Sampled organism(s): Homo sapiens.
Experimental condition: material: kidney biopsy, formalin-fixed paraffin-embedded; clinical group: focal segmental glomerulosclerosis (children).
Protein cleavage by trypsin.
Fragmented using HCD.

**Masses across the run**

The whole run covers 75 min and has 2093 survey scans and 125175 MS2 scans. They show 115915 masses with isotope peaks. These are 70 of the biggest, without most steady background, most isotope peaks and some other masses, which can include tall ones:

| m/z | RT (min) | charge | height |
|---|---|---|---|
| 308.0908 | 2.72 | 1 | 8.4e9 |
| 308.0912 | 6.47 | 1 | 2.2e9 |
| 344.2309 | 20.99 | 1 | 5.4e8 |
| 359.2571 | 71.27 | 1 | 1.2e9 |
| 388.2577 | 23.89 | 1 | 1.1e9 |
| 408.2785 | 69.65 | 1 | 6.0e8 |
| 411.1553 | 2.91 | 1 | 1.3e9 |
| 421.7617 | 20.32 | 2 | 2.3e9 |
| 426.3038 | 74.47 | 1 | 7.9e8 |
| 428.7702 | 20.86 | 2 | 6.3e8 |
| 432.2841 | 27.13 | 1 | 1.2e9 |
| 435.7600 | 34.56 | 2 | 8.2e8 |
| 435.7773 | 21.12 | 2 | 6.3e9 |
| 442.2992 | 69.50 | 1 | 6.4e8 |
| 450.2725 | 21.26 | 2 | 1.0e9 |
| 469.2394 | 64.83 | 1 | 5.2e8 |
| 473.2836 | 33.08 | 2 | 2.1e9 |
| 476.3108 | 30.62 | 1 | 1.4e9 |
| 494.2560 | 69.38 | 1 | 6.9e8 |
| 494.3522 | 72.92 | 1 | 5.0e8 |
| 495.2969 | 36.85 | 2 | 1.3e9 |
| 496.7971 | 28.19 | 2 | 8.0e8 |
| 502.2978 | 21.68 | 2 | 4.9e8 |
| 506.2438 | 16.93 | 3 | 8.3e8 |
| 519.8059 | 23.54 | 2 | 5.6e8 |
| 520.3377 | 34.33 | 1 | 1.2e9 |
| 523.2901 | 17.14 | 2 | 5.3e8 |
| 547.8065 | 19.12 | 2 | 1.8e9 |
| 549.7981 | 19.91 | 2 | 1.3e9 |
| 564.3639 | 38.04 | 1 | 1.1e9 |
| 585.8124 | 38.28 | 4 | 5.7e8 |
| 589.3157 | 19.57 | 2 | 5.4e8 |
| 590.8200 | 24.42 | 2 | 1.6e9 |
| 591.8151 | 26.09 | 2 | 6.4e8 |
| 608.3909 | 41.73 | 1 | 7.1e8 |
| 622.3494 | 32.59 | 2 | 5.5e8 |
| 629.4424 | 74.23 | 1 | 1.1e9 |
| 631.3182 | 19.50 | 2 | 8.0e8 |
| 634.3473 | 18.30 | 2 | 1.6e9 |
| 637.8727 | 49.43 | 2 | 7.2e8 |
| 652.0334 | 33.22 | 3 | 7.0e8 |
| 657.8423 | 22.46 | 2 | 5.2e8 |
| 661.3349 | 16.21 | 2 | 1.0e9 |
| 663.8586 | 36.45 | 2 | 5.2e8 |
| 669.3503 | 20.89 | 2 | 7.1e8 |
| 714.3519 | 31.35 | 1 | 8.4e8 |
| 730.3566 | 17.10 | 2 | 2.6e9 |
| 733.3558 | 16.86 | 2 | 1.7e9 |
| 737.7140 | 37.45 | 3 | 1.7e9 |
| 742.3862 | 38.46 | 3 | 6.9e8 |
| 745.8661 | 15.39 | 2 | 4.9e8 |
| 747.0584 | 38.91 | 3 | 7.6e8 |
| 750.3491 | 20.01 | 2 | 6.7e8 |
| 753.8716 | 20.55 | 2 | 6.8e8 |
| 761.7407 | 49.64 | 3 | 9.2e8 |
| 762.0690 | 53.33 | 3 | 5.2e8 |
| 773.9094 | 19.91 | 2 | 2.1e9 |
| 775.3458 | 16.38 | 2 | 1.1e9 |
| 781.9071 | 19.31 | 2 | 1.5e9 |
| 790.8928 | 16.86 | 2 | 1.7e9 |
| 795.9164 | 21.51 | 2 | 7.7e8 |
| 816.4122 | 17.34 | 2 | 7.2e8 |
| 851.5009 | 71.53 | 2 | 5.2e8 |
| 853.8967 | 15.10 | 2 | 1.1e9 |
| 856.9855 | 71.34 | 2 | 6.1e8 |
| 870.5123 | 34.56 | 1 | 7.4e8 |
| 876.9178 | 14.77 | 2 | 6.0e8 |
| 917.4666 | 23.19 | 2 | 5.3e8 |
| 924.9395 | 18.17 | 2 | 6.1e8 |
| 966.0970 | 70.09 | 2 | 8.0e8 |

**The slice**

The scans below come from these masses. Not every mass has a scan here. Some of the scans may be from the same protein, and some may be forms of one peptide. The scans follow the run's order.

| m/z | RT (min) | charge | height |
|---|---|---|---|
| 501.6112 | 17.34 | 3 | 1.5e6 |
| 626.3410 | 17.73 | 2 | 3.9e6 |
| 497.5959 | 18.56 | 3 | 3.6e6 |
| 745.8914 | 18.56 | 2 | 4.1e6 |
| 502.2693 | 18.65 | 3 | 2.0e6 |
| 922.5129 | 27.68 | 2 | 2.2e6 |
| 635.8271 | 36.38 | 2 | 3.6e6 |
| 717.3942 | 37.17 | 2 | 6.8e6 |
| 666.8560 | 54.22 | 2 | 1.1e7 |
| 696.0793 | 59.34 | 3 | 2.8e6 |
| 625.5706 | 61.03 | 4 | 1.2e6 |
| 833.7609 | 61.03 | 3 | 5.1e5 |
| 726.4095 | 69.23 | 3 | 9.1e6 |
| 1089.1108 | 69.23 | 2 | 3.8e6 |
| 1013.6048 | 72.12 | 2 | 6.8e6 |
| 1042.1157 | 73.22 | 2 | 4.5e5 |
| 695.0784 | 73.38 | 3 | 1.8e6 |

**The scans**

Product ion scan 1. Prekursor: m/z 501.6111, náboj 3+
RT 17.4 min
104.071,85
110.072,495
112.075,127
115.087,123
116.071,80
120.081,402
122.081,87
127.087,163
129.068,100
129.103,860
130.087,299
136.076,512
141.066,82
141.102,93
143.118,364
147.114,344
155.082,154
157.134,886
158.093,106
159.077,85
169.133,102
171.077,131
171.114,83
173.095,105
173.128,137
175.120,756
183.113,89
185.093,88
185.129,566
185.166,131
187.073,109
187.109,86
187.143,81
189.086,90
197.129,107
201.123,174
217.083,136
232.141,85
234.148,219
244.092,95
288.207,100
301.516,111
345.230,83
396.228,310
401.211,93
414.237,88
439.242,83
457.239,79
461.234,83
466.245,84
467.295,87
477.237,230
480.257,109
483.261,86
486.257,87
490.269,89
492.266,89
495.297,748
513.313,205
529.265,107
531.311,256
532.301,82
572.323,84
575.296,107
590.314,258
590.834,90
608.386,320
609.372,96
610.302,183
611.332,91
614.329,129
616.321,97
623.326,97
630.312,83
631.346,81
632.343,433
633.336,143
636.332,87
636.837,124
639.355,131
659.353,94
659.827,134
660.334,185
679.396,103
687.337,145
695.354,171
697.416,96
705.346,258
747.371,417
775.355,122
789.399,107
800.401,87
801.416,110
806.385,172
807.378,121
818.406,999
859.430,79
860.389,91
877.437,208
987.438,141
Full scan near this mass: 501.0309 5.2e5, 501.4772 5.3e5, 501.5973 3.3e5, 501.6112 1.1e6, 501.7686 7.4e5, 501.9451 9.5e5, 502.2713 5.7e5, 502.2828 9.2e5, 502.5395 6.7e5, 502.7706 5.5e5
Interpretation: EGAK[Dimethyl]VIATDINESK 85%
Assignments: 129.103 (y1-H2O); 130.087 (y1-NH3); 147.114 (y1); 159.077 (a2); 173.095 (y3-H2O^2+); 187.073 (b2); 234.148 (y2); 396.228 (b4-H2O); 414.237 (b4); 477.237 (y4); 495.297 (b5-H2O); 513.313 (b5); 590.314 (y5); 608.386 (b6-H2O); 609.372 (b6-NH3); 687.337 (y6-H2O); 697.416 (b7); 705.346 (y6); 806.385 (y7); 859.430 (y8-H2O); 860.389 (y8-NH3); 877.437 (y8)

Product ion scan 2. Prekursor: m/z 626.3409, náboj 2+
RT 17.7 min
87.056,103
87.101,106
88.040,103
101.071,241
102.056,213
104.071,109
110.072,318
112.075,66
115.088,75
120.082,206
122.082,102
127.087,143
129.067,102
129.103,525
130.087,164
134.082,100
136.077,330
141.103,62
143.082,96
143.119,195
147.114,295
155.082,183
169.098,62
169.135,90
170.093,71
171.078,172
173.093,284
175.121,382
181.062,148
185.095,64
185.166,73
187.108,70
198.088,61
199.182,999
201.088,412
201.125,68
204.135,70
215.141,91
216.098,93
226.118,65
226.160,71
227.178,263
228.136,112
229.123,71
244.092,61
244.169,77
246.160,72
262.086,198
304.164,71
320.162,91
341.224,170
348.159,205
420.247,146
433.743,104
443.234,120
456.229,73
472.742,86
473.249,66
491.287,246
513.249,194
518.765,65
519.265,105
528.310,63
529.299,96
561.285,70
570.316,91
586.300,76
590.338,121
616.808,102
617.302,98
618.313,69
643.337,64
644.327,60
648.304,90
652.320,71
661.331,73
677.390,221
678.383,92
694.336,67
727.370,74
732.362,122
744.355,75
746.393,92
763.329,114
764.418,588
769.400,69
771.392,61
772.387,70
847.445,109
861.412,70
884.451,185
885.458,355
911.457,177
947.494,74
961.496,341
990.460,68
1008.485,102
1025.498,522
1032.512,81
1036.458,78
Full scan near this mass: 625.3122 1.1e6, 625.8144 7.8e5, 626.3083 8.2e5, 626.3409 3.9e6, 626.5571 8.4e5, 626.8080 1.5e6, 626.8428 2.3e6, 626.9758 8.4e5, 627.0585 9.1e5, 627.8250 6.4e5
Interpretation: IINM[Oxidation]SSVASSVK 99%
Assignments: 87.056 (immonium N); 129.103 (y1-H2O); 130.087 (y1-NH3); 147.114 (y1); 199.182 (a2); 227.178 (b2); 341.224 (b3); 420.247 (y4); 456.229 (y9^2+); 491.287 (y5); 513.249 (y10^2+); 561.285 (y11-NH3^2+); 677.390 (y7); 744.355 (b7-NH3); 764.418 (y8); 911.457 (y9); 961.496 (y10-CH4SO); 1008.485 (y10-NH3); 1025.498 (y10)

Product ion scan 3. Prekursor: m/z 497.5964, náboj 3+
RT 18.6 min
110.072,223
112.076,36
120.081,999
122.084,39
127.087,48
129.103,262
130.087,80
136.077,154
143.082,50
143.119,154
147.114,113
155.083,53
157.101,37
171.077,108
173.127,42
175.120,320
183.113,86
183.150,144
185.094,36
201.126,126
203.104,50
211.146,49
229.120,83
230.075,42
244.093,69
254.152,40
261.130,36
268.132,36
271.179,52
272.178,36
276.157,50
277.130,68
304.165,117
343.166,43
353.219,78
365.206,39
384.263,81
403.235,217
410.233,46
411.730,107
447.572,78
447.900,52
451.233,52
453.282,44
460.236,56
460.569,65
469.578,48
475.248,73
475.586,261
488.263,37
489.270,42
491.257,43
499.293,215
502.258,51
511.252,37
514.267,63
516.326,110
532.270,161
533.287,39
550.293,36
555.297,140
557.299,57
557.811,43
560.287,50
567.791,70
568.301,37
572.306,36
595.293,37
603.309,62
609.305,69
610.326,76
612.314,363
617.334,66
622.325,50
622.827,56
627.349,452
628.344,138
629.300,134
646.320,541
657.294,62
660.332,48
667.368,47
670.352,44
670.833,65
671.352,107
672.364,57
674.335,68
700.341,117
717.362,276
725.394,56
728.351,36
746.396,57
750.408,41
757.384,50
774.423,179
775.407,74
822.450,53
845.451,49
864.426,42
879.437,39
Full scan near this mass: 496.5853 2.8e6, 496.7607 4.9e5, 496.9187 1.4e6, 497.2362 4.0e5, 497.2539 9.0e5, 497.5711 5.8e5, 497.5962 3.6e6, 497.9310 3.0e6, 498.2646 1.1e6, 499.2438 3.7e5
Interpretation: K[Methyl]QIDQFANEVER 90%
Assignments: 120.081 (immonium F); 127.087 (b2-H2O^2+); 175.120 (y1); 201.126 (int ID-CO); 229.120 (int ID); 244.093 (int DQ); 254.152 (b2-NH3); 271.179 (b2); 304.165 (y2); 343.166 (int NEV); 384.263 (b3); 403.235 (y3); 499.293 (b4); 514.267 (y4-H2O); 532.270 (y4); 610.326 (b5-NH3); 627.349 (b5); 629.300 (y5-NH3); 646.320 (y5); 700.341 (y6-NH3); 717.362 (y6); 757.384 (b6-NH3); 774.423 (b6); 845.451 (b7); 864.426 (y7)

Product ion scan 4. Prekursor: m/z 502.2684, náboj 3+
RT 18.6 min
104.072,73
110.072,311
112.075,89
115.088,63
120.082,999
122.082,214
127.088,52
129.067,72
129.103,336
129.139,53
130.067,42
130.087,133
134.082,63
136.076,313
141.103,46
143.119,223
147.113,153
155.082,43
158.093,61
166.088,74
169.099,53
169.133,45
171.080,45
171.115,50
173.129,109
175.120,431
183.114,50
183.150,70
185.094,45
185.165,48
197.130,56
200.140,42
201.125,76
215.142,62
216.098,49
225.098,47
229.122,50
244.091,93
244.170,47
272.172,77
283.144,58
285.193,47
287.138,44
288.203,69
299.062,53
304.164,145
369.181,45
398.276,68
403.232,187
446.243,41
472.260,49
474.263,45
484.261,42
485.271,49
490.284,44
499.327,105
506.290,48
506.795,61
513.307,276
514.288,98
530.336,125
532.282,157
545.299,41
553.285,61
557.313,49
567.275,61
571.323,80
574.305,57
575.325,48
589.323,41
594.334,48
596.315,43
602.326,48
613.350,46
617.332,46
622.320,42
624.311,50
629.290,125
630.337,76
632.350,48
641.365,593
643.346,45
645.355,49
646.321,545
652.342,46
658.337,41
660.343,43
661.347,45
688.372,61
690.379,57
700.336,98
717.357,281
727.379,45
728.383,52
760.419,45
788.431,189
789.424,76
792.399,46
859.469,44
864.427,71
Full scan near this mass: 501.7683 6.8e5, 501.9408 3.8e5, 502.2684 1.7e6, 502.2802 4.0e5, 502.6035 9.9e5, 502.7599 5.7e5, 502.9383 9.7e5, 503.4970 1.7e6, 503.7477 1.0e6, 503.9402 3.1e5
Interpretation: K[Dimethyl]QIDQFANEVER 50%
Assignments: 120.082 (immonium F); 129.139 (a1); 158.093 (y1-NH3); 175.120 (y1); 285.193 (b2); 287.138 (y2-NH3); 304.164 (y2); 398.276 (b3); 403.232 (y3); 513.307 (b4); 532.282 (y4); 629.290 (y5-NH3); 641.365 (b5); 646.321 (y5); 700.336 (y6-NH3); 717.357 (y6); 788.431 (b6); 859.469 (b7); 864.427 (y7)

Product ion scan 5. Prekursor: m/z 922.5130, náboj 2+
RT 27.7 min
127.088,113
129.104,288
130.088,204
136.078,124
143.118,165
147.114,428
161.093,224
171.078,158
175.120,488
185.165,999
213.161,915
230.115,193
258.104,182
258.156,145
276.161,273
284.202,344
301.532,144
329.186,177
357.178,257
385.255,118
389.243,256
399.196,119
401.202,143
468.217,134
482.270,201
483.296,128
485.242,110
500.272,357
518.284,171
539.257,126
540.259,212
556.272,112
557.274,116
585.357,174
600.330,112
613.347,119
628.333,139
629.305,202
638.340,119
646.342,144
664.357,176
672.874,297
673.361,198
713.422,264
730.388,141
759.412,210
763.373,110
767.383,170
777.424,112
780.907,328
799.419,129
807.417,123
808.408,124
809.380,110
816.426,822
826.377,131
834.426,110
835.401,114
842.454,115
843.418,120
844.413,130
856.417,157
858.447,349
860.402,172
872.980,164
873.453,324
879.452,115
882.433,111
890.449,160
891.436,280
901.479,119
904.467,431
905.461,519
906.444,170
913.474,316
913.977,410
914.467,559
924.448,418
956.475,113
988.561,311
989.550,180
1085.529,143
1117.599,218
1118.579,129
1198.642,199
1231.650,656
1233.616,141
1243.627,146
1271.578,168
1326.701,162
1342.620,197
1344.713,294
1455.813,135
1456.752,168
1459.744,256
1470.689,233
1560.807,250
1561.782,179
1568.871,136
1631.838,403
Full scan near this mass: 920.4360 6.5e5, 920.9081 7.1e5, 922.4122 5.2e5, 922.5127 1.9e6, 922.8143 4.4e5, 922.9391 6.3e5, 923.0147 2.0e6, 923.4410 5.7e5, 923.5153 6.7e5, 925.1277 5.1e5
Interpretation: VIATDINESK[Methyl]LQELEK 85%
Assignments: 129.104 (y1-H2O); 130.088 (y1-NH3); 147.114 (y1); 185.165 (a2); 213.161 (b2); 284.202 (b3); 357.178 (int INE); 389.243 (y3); 401.202 (int IATD); 482.270 (b5-H2O); 500.272 (b5); 518.284 (y4); 585.357 (a6); 613.347 (b6); 628.333 (y5-H2O); 629.305 (y5-NH3); 646.342 (y5); 664.357 (y11-NH3^2+); 672.874 (y11^2+); 730.388 (y12^2+); 759.412 (y6); 780.907 (y13^2+); 807.417 (y14-H2O^2+); 816.426 (y14^2+); 872.980 (y15^2+); 913.977 (parent-NH3^2+); 988.561 (y8); 1117.599 (y9); 1231.650 (y10); 1326.701 (b12); 1344.713 (y11); 1459.744 (y12); 1560.807 (y13); 1568.871 (b14); 1631.838 (y14)

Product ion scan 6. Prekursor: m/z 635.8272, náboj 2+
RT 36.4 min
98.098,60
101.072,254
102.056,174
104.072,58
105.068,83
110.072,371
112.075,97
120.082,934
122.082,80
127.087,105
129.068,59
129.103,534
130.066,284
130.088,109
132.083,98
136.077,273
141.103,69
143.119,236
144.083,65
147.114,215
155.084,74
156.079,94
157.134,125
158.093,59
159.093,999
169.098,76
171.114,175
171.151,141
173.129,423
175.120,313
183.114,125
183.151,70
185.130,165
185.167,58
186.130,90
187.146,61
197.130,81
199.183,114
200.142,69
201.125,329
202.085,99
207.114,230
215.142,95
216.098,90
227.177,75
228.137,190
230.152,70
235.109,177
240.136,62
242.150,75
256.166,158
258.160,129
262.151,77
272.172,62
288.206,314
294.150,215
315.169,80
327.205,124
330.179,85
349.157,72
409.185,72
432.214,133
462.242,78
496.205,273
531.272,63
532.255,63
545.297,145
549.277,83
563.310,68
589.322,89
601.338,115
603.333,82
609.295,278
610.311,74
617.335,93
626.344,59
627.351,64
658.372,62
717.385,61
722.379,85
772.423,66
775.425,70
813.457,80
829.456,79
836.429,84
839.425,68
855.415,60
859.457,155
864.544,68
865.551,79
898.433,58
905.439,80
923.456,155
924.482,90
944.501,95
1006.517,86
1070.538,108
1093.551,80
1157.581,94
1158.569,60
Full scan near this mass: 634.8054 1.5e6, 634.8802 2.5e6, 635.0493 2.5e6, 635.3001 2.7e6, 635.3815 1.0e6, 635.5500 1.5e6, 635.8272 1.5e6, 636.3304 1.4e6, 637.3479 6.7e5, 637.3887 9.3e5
Interpretation: ISFSNIISDM[Oxidation]K 99%
Assignments: 120.082 (immonium F); 129.103 (y1-H2O); 130.088 (y1-NH3); 147.114 (y1); 173.129 (a2); 183.114 (b2-H2O); 201.125 (b2); 230.152 (y2-CH4SO); 294.150 (y2); 315.169 (int SNI); 330.179 (b3-H2O); 409.185 (y3); 432.214 (y4-CH4SO); 496.205 (y4); 545.297 (y5-CH4SO); 549.277 (b5); 609.295 (y5); 722.379 (y6); 772.423 (y7-CH4SO); 775.425 (b7); 836.429 (y7); 859.457 (y8-CH4SO); 905.439 (y8-H2O); 923.456 (y8); 1070.538 (y9); 1157.581 (y10)

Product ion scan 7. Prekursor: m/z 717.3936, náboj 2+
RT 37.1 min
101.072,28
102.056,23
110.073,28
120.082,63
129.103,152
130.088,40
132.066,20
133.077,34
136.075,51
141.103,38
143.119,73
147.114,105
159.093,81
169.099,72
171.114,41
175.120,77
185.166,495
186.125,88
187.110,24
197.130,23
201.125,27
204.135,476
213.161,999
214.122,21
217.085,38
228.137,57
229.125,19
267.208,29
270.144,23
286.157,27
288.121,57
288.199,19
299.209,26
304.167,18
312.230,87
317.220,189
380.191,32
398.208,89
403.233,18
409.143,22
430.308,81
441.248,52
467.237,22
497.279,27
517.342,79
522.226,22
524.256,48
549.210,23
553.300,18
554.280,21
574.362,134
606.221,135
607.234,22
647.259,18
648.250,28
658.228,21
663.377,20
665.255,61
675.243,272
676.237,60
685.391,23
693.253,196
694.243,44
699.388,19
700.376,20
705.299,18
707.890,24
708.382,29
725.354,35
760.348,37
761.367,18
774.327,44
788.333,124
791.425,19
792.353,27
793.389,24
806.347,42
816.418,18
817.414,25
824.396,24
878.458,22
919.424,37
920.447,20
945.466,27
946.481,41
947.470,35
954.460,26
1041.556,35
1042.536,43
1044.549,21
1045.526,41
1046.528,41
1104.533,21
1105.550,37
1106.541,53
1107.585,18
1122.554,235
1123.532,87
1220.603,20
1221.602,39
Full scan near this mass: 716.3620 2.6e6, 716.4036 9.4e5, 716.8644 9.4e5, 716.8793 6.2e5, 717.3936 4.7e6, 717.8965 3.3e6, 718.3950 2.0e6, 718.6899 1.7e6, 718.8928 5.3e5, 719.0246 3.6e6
Interpretation: LVVPATQC[Trioxidation]GSLIGK 90%
Assignments: 101.072 (immonium Q); 129.103 (y1-H2O); 130.088 (y1-NH3); 141.103 (int PA-CO); 143.119 (int IG-CO); 147.114 (y1); 169.099 (int PA); 171.114 (int IG); 185.166 (a2); 186.125 (y2-H2O); 187.110 (y2-NH3); 197.130 (int VP); 201.125 (int SL); 204.135 (y2); 213.161 (b2); 299.209 (y3-H2O); 312.230 (b3); 317.220 (y3); 398.208 (int PATQ); 409.143 (int C[Trioxidation]GSL); 430.308 (y4); 517.342 (y5); 574.362 (y6); 606.221 (int PATQC[Trioxidation]G); 708.382 (parent-H2O^2+); 725.354 (y7); 954.460 (y9); 1104.533 (y11-H2O); 1122.554 (y11)

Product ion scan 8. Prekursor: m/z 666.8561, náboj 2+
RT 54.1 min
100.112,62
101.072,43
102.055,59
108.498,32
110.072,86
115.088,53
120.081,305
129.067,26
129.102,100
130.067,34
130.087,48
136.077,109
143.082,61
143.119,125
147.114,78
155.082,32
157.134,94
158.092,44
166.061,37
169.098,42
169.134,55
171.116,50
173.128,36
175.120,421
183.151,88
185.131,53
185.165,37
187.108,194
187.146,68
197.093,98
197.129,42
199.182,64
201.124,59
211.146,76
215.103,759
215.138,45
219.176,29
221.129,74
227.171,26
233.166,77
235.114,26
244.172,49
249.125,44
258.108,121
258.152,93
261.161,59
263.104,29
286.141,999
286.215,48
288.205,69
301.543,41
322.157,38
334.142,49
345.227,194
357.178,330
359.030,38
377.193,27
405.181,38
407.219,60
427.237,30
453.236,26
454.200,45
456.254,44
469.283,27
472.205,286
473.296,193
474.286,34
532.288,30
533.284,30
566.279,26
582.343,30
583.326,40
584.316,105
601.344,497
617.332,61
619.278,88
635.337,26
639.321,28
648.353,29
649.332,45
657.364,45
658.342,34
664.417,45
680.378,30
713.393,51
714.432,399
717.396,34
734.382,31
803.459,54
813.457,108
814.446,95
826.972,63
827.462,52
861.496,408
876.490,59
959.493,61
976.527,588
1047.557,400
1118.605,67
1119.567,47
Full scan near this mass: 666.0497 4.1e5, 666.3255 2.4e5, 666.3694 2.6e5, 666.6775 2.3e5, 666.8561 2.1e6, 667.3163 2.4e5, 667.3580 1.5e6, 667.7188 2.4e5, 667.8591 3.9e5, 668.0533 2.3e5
Interpretation: [Formyl]-SVAADFIQQGIR 90%
Assignments: 101.072 (immonium Q); 115.088 (int AA-CO); 120.081 (immonium F); 143.082 (int AA); 158.092 (y1-NH3); 175.120 (y1); 187.108 (a2); 197.093 (b2-H2O); 215.103 (b2); 233.166 (int FI-CO); 258.108 (int AAD); 261.161 (int FI); 263.104 (int DF); 286.141 (b3); 288.205 (y2); 334.142 (int ADF); 345.227 (y3); 357.178 (b4); 405.181 (int AADF); 454.200 (b5-H2O); 456.254 (y4-NH3); 472.205 (b5); 584.316 (y5-NH3); 601.344 (y5); 619.278 (b6); 658.342 (parent-NH3^2+); 714.432 (y6); 861.496 (y7); 959.493 (y8-NH3); 976.527 (y8); 1047.557 (y9); 1118.605 (y10)

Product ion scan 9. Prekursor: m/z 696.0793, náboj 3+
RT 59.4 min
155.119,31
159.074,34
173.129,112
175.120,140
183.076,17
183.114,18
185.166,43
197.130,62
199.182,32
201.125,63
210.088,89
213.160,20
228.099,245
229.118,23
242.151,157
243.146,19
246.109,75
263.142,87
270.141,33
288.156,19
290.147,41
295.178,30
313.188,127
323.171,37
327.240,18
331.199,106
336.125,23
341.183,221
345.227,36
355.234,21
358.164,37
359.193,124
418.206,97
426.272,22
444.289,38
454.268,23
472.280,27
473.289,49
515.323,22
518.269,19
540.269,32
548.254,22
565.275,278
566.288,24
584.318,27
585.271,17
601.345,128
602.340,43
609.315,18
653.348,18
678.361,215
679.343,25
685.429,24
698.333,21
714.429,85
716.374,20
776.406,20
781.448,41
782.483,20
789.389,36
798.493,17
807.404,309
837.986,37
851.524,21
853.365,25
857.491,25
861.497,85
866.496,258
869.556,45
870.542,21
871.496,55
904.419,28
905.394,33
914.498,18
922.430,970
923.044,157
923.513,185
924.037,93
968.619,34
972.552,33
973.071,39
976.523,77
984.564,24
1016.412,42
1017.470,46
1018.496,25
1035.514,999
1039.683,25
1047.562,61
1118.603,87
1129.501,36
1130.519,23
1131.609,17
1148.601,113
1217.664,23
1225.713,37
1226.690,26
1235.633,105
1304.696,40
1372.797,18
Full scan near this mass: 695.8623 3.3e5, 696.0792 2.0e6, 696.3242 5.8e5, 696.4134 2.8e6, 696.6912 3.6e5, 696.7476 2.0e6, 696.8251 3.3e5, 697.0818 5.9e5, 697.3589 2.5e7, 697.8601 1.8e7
Relative to scan 8, the neutral mass is about 753.52 Da heavier. Recurring here: scan 8's y1, y3, y5, y6, y7, y8, y9 and y10. Moved by the same mass: scan 8's b2 to 968.619 (b10 here), b5 to 1225.713 (b13 here), b6 to 1372.797 (b14 here).
Interpretation: AAVIGLTK[Dimethyl]SVAADFIQQGIR 85%
Assignments: 175.120 (y1); 242.151 (b3); 327.240 (a4); 345.227 (y3); 355.234 (b4); 426.272 (b9-H2O^2+); 473.289 (y4); 584.318 (y5-NH3); 601.345 (y5); 714.429 (y6); 781.448 (y14^2+); 837.986 (y15^2+); 851.524 (b9-H2O); 857.491 (y16-H2O^2+); 861.497 (y7); 866.496 (y16^2+); 869.556 (b9); 871.496 (b17^2+); 923.044 (y17^2+); 968.619 (b10); 976.523 (y8); 1047.562 (y9); 1118.603 (y10); 1217.664 (y11); 1225.713 (b13); 1304.696 (y12); 1372.797 (b14)

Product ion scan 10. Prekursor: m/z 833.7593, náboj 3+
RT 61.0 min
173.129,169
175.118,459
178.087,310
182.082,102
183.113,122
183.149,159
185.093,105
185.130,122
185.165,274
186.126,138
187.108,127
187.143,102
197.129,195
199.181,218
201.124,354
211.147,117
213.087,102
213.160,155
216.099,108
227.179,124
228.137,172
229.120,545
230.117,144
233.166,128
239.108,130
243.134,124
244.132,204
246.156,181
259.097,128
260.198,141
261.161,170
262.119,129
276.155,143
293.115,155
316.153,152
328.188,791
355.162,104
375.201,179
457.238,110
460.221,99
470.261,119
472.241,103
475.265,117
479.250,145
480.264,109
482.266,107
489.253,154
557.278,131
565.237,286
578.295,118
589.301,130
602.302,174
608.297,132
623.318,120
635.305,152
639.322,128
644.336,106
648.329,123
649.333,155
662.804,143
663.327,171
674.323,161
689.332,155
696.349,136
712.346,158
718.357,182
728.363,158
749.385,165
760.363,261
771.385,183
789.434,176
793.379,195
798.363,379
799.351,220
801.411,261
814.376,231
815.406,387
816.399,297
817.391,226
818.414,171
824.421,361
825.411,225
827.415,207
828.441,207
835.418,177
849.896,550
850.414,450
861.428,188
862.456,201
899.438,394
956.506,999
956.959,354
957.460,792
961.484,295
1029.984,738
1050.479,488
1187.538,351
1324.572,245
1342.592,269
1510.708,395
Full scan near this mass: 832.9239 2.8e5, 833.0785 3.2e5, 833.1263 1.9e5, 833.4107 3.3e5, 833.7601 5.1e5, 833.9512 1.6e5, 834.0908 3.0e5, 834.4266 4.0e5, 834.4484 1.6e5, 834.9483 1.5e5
Interpretation: LDVLFNVAGFVHHGTVLDC[Carbamidomethyl]EEK 99%
Assignments: 201.124 (a2); 228.137 (int VAG); 229.120 (b2); 276.155 (y2); 328.188 (b3); 375.201 (int LFN); 565.237 (y4); 662.804 (y11^2+); 712.346 (y12^2+); 814.376 (y14^2+); 849.896 (y15^2+); 899.438 (y16^2+); 1029.984 (y18^2+); 1050.479 (y9); 1187.538 (y10); 1324.572 (y11)

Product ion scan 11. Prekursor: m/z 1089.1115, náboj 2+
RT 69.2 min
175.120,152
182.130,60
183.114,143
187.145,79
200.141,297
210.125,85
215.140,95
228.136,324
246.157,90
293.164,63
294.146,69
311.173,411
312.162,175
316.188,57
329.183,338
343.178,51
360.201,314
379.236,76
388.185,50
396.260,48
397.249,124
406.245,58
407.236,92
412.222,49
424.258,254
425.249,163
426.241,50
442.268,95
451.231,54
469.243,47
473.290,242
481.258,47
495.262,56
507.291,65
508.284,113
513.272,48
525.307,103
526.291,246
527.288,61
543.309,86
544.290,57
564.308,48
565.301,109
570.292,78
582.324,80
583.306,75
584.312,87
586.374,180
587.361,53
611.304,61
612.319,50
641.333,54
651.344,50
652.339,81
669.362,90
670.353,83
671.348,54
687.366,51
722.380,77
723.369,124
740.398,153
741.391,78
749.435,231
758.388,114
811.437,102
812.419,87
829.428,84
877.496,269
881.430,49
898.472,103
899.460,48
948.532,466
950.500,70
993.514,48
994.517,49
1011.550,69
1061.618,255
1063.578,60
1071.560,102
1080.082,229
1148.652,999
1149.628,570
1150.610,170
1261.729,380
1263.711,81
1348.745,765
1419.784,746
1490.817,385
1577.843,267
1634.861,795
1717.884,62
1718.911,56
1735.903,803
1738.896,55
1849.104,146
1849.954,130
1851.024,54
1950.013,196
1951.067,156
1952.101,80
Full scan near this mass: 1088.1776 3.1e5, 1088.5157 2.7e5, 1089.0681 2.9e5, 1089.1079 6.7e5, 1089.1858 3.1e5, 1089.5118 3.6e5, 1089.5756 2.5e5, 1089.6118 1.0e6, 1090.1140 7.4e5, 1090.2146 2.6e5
Interpretation: QVTITGSAASISLAQYLINAR 99%
Assignments: 175.120 (y1); 187.145 (int TI-CO); 200.141 (a2); 210.125 (b2-H2O); 215.140 (int TI); 228.136 (b2); 246.157 (y2); 311.173 (b3-H2O); 312.162 (b3-NH3); 316.188 (int TIT); 329.183 (b3); 343.178 (y3-NH3); 360.201 (y3); 424.258 (b4-H2O); 442.268 (b4); 473.290 (y4); 525.307 (b5-H2O); 526.291 (b5-NH3); 543.309 (b5); 582.324 (b6-H2O); 583.306 (b6-NH3); 586.374 (y5); 669.362 (b7-H2O); 670.353 (b7-NH3); 687.366 (b7); 740.398 (b8-H2O); 741.391 (b8-NH3); 749.435 (y6); 811.437 (b9-H2O); 812.419 (b9-NH3); 829.428 (b9); 877.496 (y7); 898.472 (b10-H2O); 899.460 (b10-NH3); 948.532 (y8); 1011.550 (b11-H2O); 1061.618 (y9); 1080.082 (parent-H2O^2+); 1148.652 (y10); 1261.729 (y11); 1348.745 (y12); 1419.784 (y13); 1490.817 (y14); 1577.843 (y15); 1634.861 (y16); 1718.911 (y17-NH3); 1735.903 (y17)

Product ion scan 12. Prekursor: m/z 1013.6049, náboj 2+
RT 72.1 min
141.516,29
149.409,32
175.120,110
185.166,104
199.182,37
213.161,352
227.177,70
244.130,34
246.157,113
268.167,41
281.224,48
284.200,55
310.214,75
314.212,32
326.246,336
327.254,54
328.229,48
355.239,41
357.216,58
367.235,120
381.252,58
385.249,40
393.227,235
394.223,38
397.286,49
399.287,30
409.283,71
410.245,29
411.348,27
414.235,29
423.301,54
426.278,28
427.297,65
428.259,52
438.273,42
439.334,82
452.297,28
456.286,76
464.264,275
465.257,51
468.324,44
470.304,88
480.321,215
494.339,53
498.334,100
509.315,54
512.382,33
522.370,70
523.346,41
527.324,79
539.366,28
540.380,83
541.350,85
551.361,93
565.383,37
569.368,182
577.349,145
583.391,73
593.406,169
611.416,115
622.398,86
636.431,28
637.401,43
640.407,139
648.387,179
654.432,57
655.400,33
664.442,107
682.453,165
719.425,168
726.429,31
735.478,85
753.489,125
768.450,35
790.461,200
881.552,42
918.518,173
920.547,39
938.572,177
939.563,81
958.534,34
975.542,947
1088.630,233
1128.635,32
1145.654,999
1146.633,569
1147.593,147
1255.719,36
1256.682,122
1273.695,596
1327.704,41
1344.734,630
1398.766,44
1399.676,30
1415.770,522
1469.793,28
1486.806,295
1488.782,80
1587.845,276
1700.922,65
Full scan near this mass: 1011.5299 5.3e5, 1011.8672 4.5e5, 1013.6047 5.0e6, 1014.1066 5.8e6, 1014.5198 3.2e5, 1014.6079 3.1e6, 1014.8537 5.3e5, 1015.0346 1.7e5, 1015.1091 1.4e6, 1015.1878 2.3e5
Interpretation: VIILTAAAQGIGQAAALAFAR 99%
Assignments: 175.120 (y1); 185.166 (a2); 199.182 (int II-CO); 213.161 (b2); 227.177 (int II); 244.130 (int TAA); 246.157 (y2); 326.246 (b3); 357.216 (int LTAA); 393.227 (y3); 439.334 (b4); 464.264 (y4); 512.382 (a5); 522.370 (b5-H2O); 540.380 (b5); 577.349 (y5); 593.406 (b6-H2O); 611.416 (b6); 648.387 (y6); 664.442 (b7-H2O); 682.453 (b7); 719.425 (y7); 735.478 (b8-H2O); 753.489 (b8); 790.461 (y8); 881.552 (b9); 918.518 (y9); 938.572 (b10); 975.542 (y10); 1088.630 (y11); 1145.654 (y12); 1256.682 (y13-NH3); 1273.695 (y13); 1327.704 (y14-NH3); 1344.734 (y14); 1398.766 (y15-NH3); 1415.770 (y15); 1469.793 (y16-NH3); 1486.806 (y16)

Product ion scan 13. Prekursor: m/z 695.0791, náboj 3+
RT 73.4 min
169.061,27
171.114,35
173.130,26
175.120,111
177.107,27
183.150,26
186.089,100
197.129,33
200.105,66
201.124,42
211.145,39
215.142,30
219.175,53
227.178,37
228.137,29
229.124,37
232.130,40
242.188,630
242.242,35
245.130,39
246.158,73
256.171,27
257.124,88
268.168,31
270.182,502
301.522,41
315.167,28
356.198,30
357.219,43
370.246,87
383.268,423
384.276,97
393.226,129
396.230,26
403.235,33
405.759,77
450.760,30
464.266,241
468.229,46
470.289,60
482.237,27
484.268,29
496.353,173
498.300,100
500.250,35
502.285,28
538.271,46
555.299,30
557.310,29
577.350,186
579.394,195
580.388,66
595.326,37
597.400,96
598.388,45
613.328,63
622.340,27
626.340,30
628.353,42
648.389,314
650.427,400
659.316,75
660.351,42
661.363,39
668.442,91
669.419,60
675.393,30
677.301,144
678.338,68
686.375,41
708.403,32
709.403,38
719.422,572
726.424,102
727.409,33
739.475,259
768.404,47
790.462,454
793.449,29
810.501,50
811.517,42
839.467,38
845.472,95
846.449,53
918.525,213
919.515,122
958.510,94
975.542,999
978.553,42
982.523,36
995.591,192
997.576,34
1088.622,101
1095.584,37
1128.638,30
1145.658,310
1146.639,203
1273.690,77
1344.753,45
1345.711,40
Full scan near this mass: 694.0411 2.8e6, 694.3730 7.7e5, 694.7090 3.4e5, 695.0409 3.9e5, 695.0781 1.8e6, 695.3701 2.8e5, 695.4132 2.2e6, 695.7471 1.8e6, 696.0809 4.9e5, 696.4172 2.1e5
Compared with scan 12, the neutral mass is about 57.02 Da heavier. Shared peaks include scan 12's y7, y8, y9, y10, y11, y12, y13 and y14. Shifted by that mass: scan 12's b2 to 270.182, b3 to 383.268, b4 to 496.353, b5 to 597.400, b6 to 668.442.
Interpretation: [Carbamidomethyl]-VIILTAAAQGIGQAAALAFAR 75%
Assignments: 171.114 (int GI); 175.120 (y1); 186.089 (int QG); 197.129 (int LT-H2O); 200.105 (int AQ); 215.142 (int LT); 227.178 (int II); 228.137 (int GIG); 242.188 (a2); 246.158 (y2); 257.124 (int AQG); 270.182 (b2); 315.167 (int TAAA); 383.268 (b3); 393.226 (y3); 403.235 (int ALAF); 464.266 (y4); 496.353 (b4); 577.350 (y5); 579.394 (b5-H2O); 597.400 (b5); 648.389 (y6); 650.427 (b6-H2O); 668.442 (b6); 708.403 (y15^2+); 719.422 (y7); 739.475 (b7); 790.462 (y8); 810.501 (b8); 918.525 (y9); 958.510 (y10-NH3); 975.542 (y10); 978.553 (b10-NH3); 995.591 (b10); 1088.622 (y11); 1128.638 (y12-NH3); 1145.658 (y12); 1273.690 (y13); 1344.753 (y14)

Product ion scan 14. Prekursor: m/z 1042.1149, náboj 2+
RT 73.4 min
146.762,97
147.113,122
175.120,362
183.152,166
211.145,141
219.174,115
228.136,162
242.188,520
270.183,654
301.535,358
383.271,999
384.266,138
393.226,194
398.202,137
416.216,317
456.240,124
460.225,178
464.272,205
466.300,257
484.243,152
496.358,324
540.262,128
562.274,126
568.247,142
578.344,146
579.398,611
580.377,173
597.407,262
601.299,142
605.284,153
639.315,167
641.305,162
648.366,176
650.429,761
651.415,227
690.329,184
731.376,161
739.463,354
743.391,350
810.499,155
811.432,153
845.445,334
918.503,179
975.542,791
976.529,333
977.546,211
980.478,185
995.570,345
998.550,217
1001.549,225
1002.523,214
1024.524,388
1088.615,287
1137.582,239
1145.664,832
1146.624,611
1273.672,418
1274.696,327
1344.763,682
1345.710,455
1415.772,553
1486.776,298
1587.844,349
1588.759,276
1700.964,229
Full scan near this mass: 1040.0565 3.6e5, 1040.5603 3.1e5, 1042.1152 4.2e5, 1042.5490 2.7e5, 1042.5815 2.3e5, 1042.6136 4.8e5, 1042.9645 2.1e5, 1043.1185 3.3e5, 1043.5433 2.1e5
Compared with scan 12, the neutral mass is about 57.02 Da heavier. Recurring here: that scan's y3, y4, y9, y10, y11, y12, y14 and y15. Moved by the same mass: scan 12's b2 to 270.183, b3 to 383.271, b4 to 496.358, b5 to 597.407, b7 to 739.463.
Interpretation: [Carbamidomethyl]-VIILTAAAQGIGQAAALAFAR 70%
Assignments: 175.120 (y1); 228.136 (int GIG); 242.188 (a2); 270.183 (b2); 383.271 (b3); 393.226 (y3); 464.272 (y4); 496.358 (b4); 579.398 (b5-H2O); 597.407 (b5); 650.429 (b6-H2O); 739.463 (b7); 810.499 (b8); 918.503 (y9); 975.542 (y10); 995.570 (b10); 1088.615 (y11); 1145.664 (y12); 1344.763 (y14); 1415.772 (y15); 1587.844 (y17); 1700.964 (y18)

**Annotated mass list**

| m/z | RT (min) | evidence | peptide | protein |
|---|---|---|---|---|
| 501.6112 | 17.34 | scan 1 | EGAK[Dimethyl]VIATDINESK | BDH2 |
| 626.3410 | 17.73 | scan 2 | IINM[Oxidation]SSVASSVK | BDH2 |
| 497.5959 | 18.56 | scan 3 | K[Methyl]QIDQFANEVER | BDH2 |
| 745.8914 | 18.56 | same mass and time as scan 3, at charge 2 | K[Methyl]QIDQFANEVER | BDH2 |
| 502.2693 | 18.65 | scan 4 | K[Dimethyl]QIDQFANEVER (only a guess) | BDH2, if the peptide is right |
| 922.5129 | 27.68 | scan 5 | VIATDINESK[Methyl]LQELEK | BDH2 |
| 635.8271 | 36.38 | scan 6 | ISFSNIISDM[Oxidation]K | MRPS31 |
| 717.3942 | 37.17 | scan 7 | LVVPATQC[Trioxidation]GSLIGK | PCBP1 |
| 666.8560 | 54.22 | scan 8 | [Formyl]-SVAADFIQQGIR | BDH2 |
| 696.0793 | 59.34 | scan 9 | AAVIGLTK[Dimethyl]SVAADFIQQGIR | BDH2 |
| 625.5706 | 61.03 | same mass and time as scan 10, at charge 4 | LDVLFNVAGFVHHGTVLDC[Carbamidomethyl]EEK | BDH2 |
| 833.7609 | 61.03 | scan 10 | LDVLFNVAGFVHHGTVLDC[Carbamidomethyl]EEK | BDH2 |
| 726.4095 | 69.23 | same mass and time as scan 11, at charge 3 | QVTITGSAASISLAQYLINAR | PCBP1 |
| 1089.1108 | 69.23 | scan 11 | QVTITGSAASISLAQYLINAR | PCBP1 |
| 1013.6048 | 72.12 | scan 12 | VIILTAAAQGIGQAAALAFAR | BDH2 |
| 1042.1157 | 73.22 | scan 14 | [Carbamidomethyl]-VIILTAAAQGIGQAAALAFAR (uncertain) | BDH2, if the peptide is right |
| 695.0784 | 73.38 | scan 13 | [Carbamidomethyl]-VIILTAAAQGIGQAAALAFAR (uncertain) | BDH2, if the peptide is right |

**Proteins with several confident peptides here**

- Scans 1, 2, 3, 5, 8, 9, 10 and 12: 8 peptides of Dehydrogenase/reductase SDR family member 6 (BDH2, Q9BUT1). These scans cover residues 8-48, 63-96, 128-139 and 152-171 of its 245 residues. Scans 4, 13 and 14 may belong here too.
- Scans 7 and 11: 2 peptides of Poly(rC)-binding protein 1 (PCBP1, Q15365). These scans cover residues 102-115 and 326-346 of its 356 residues.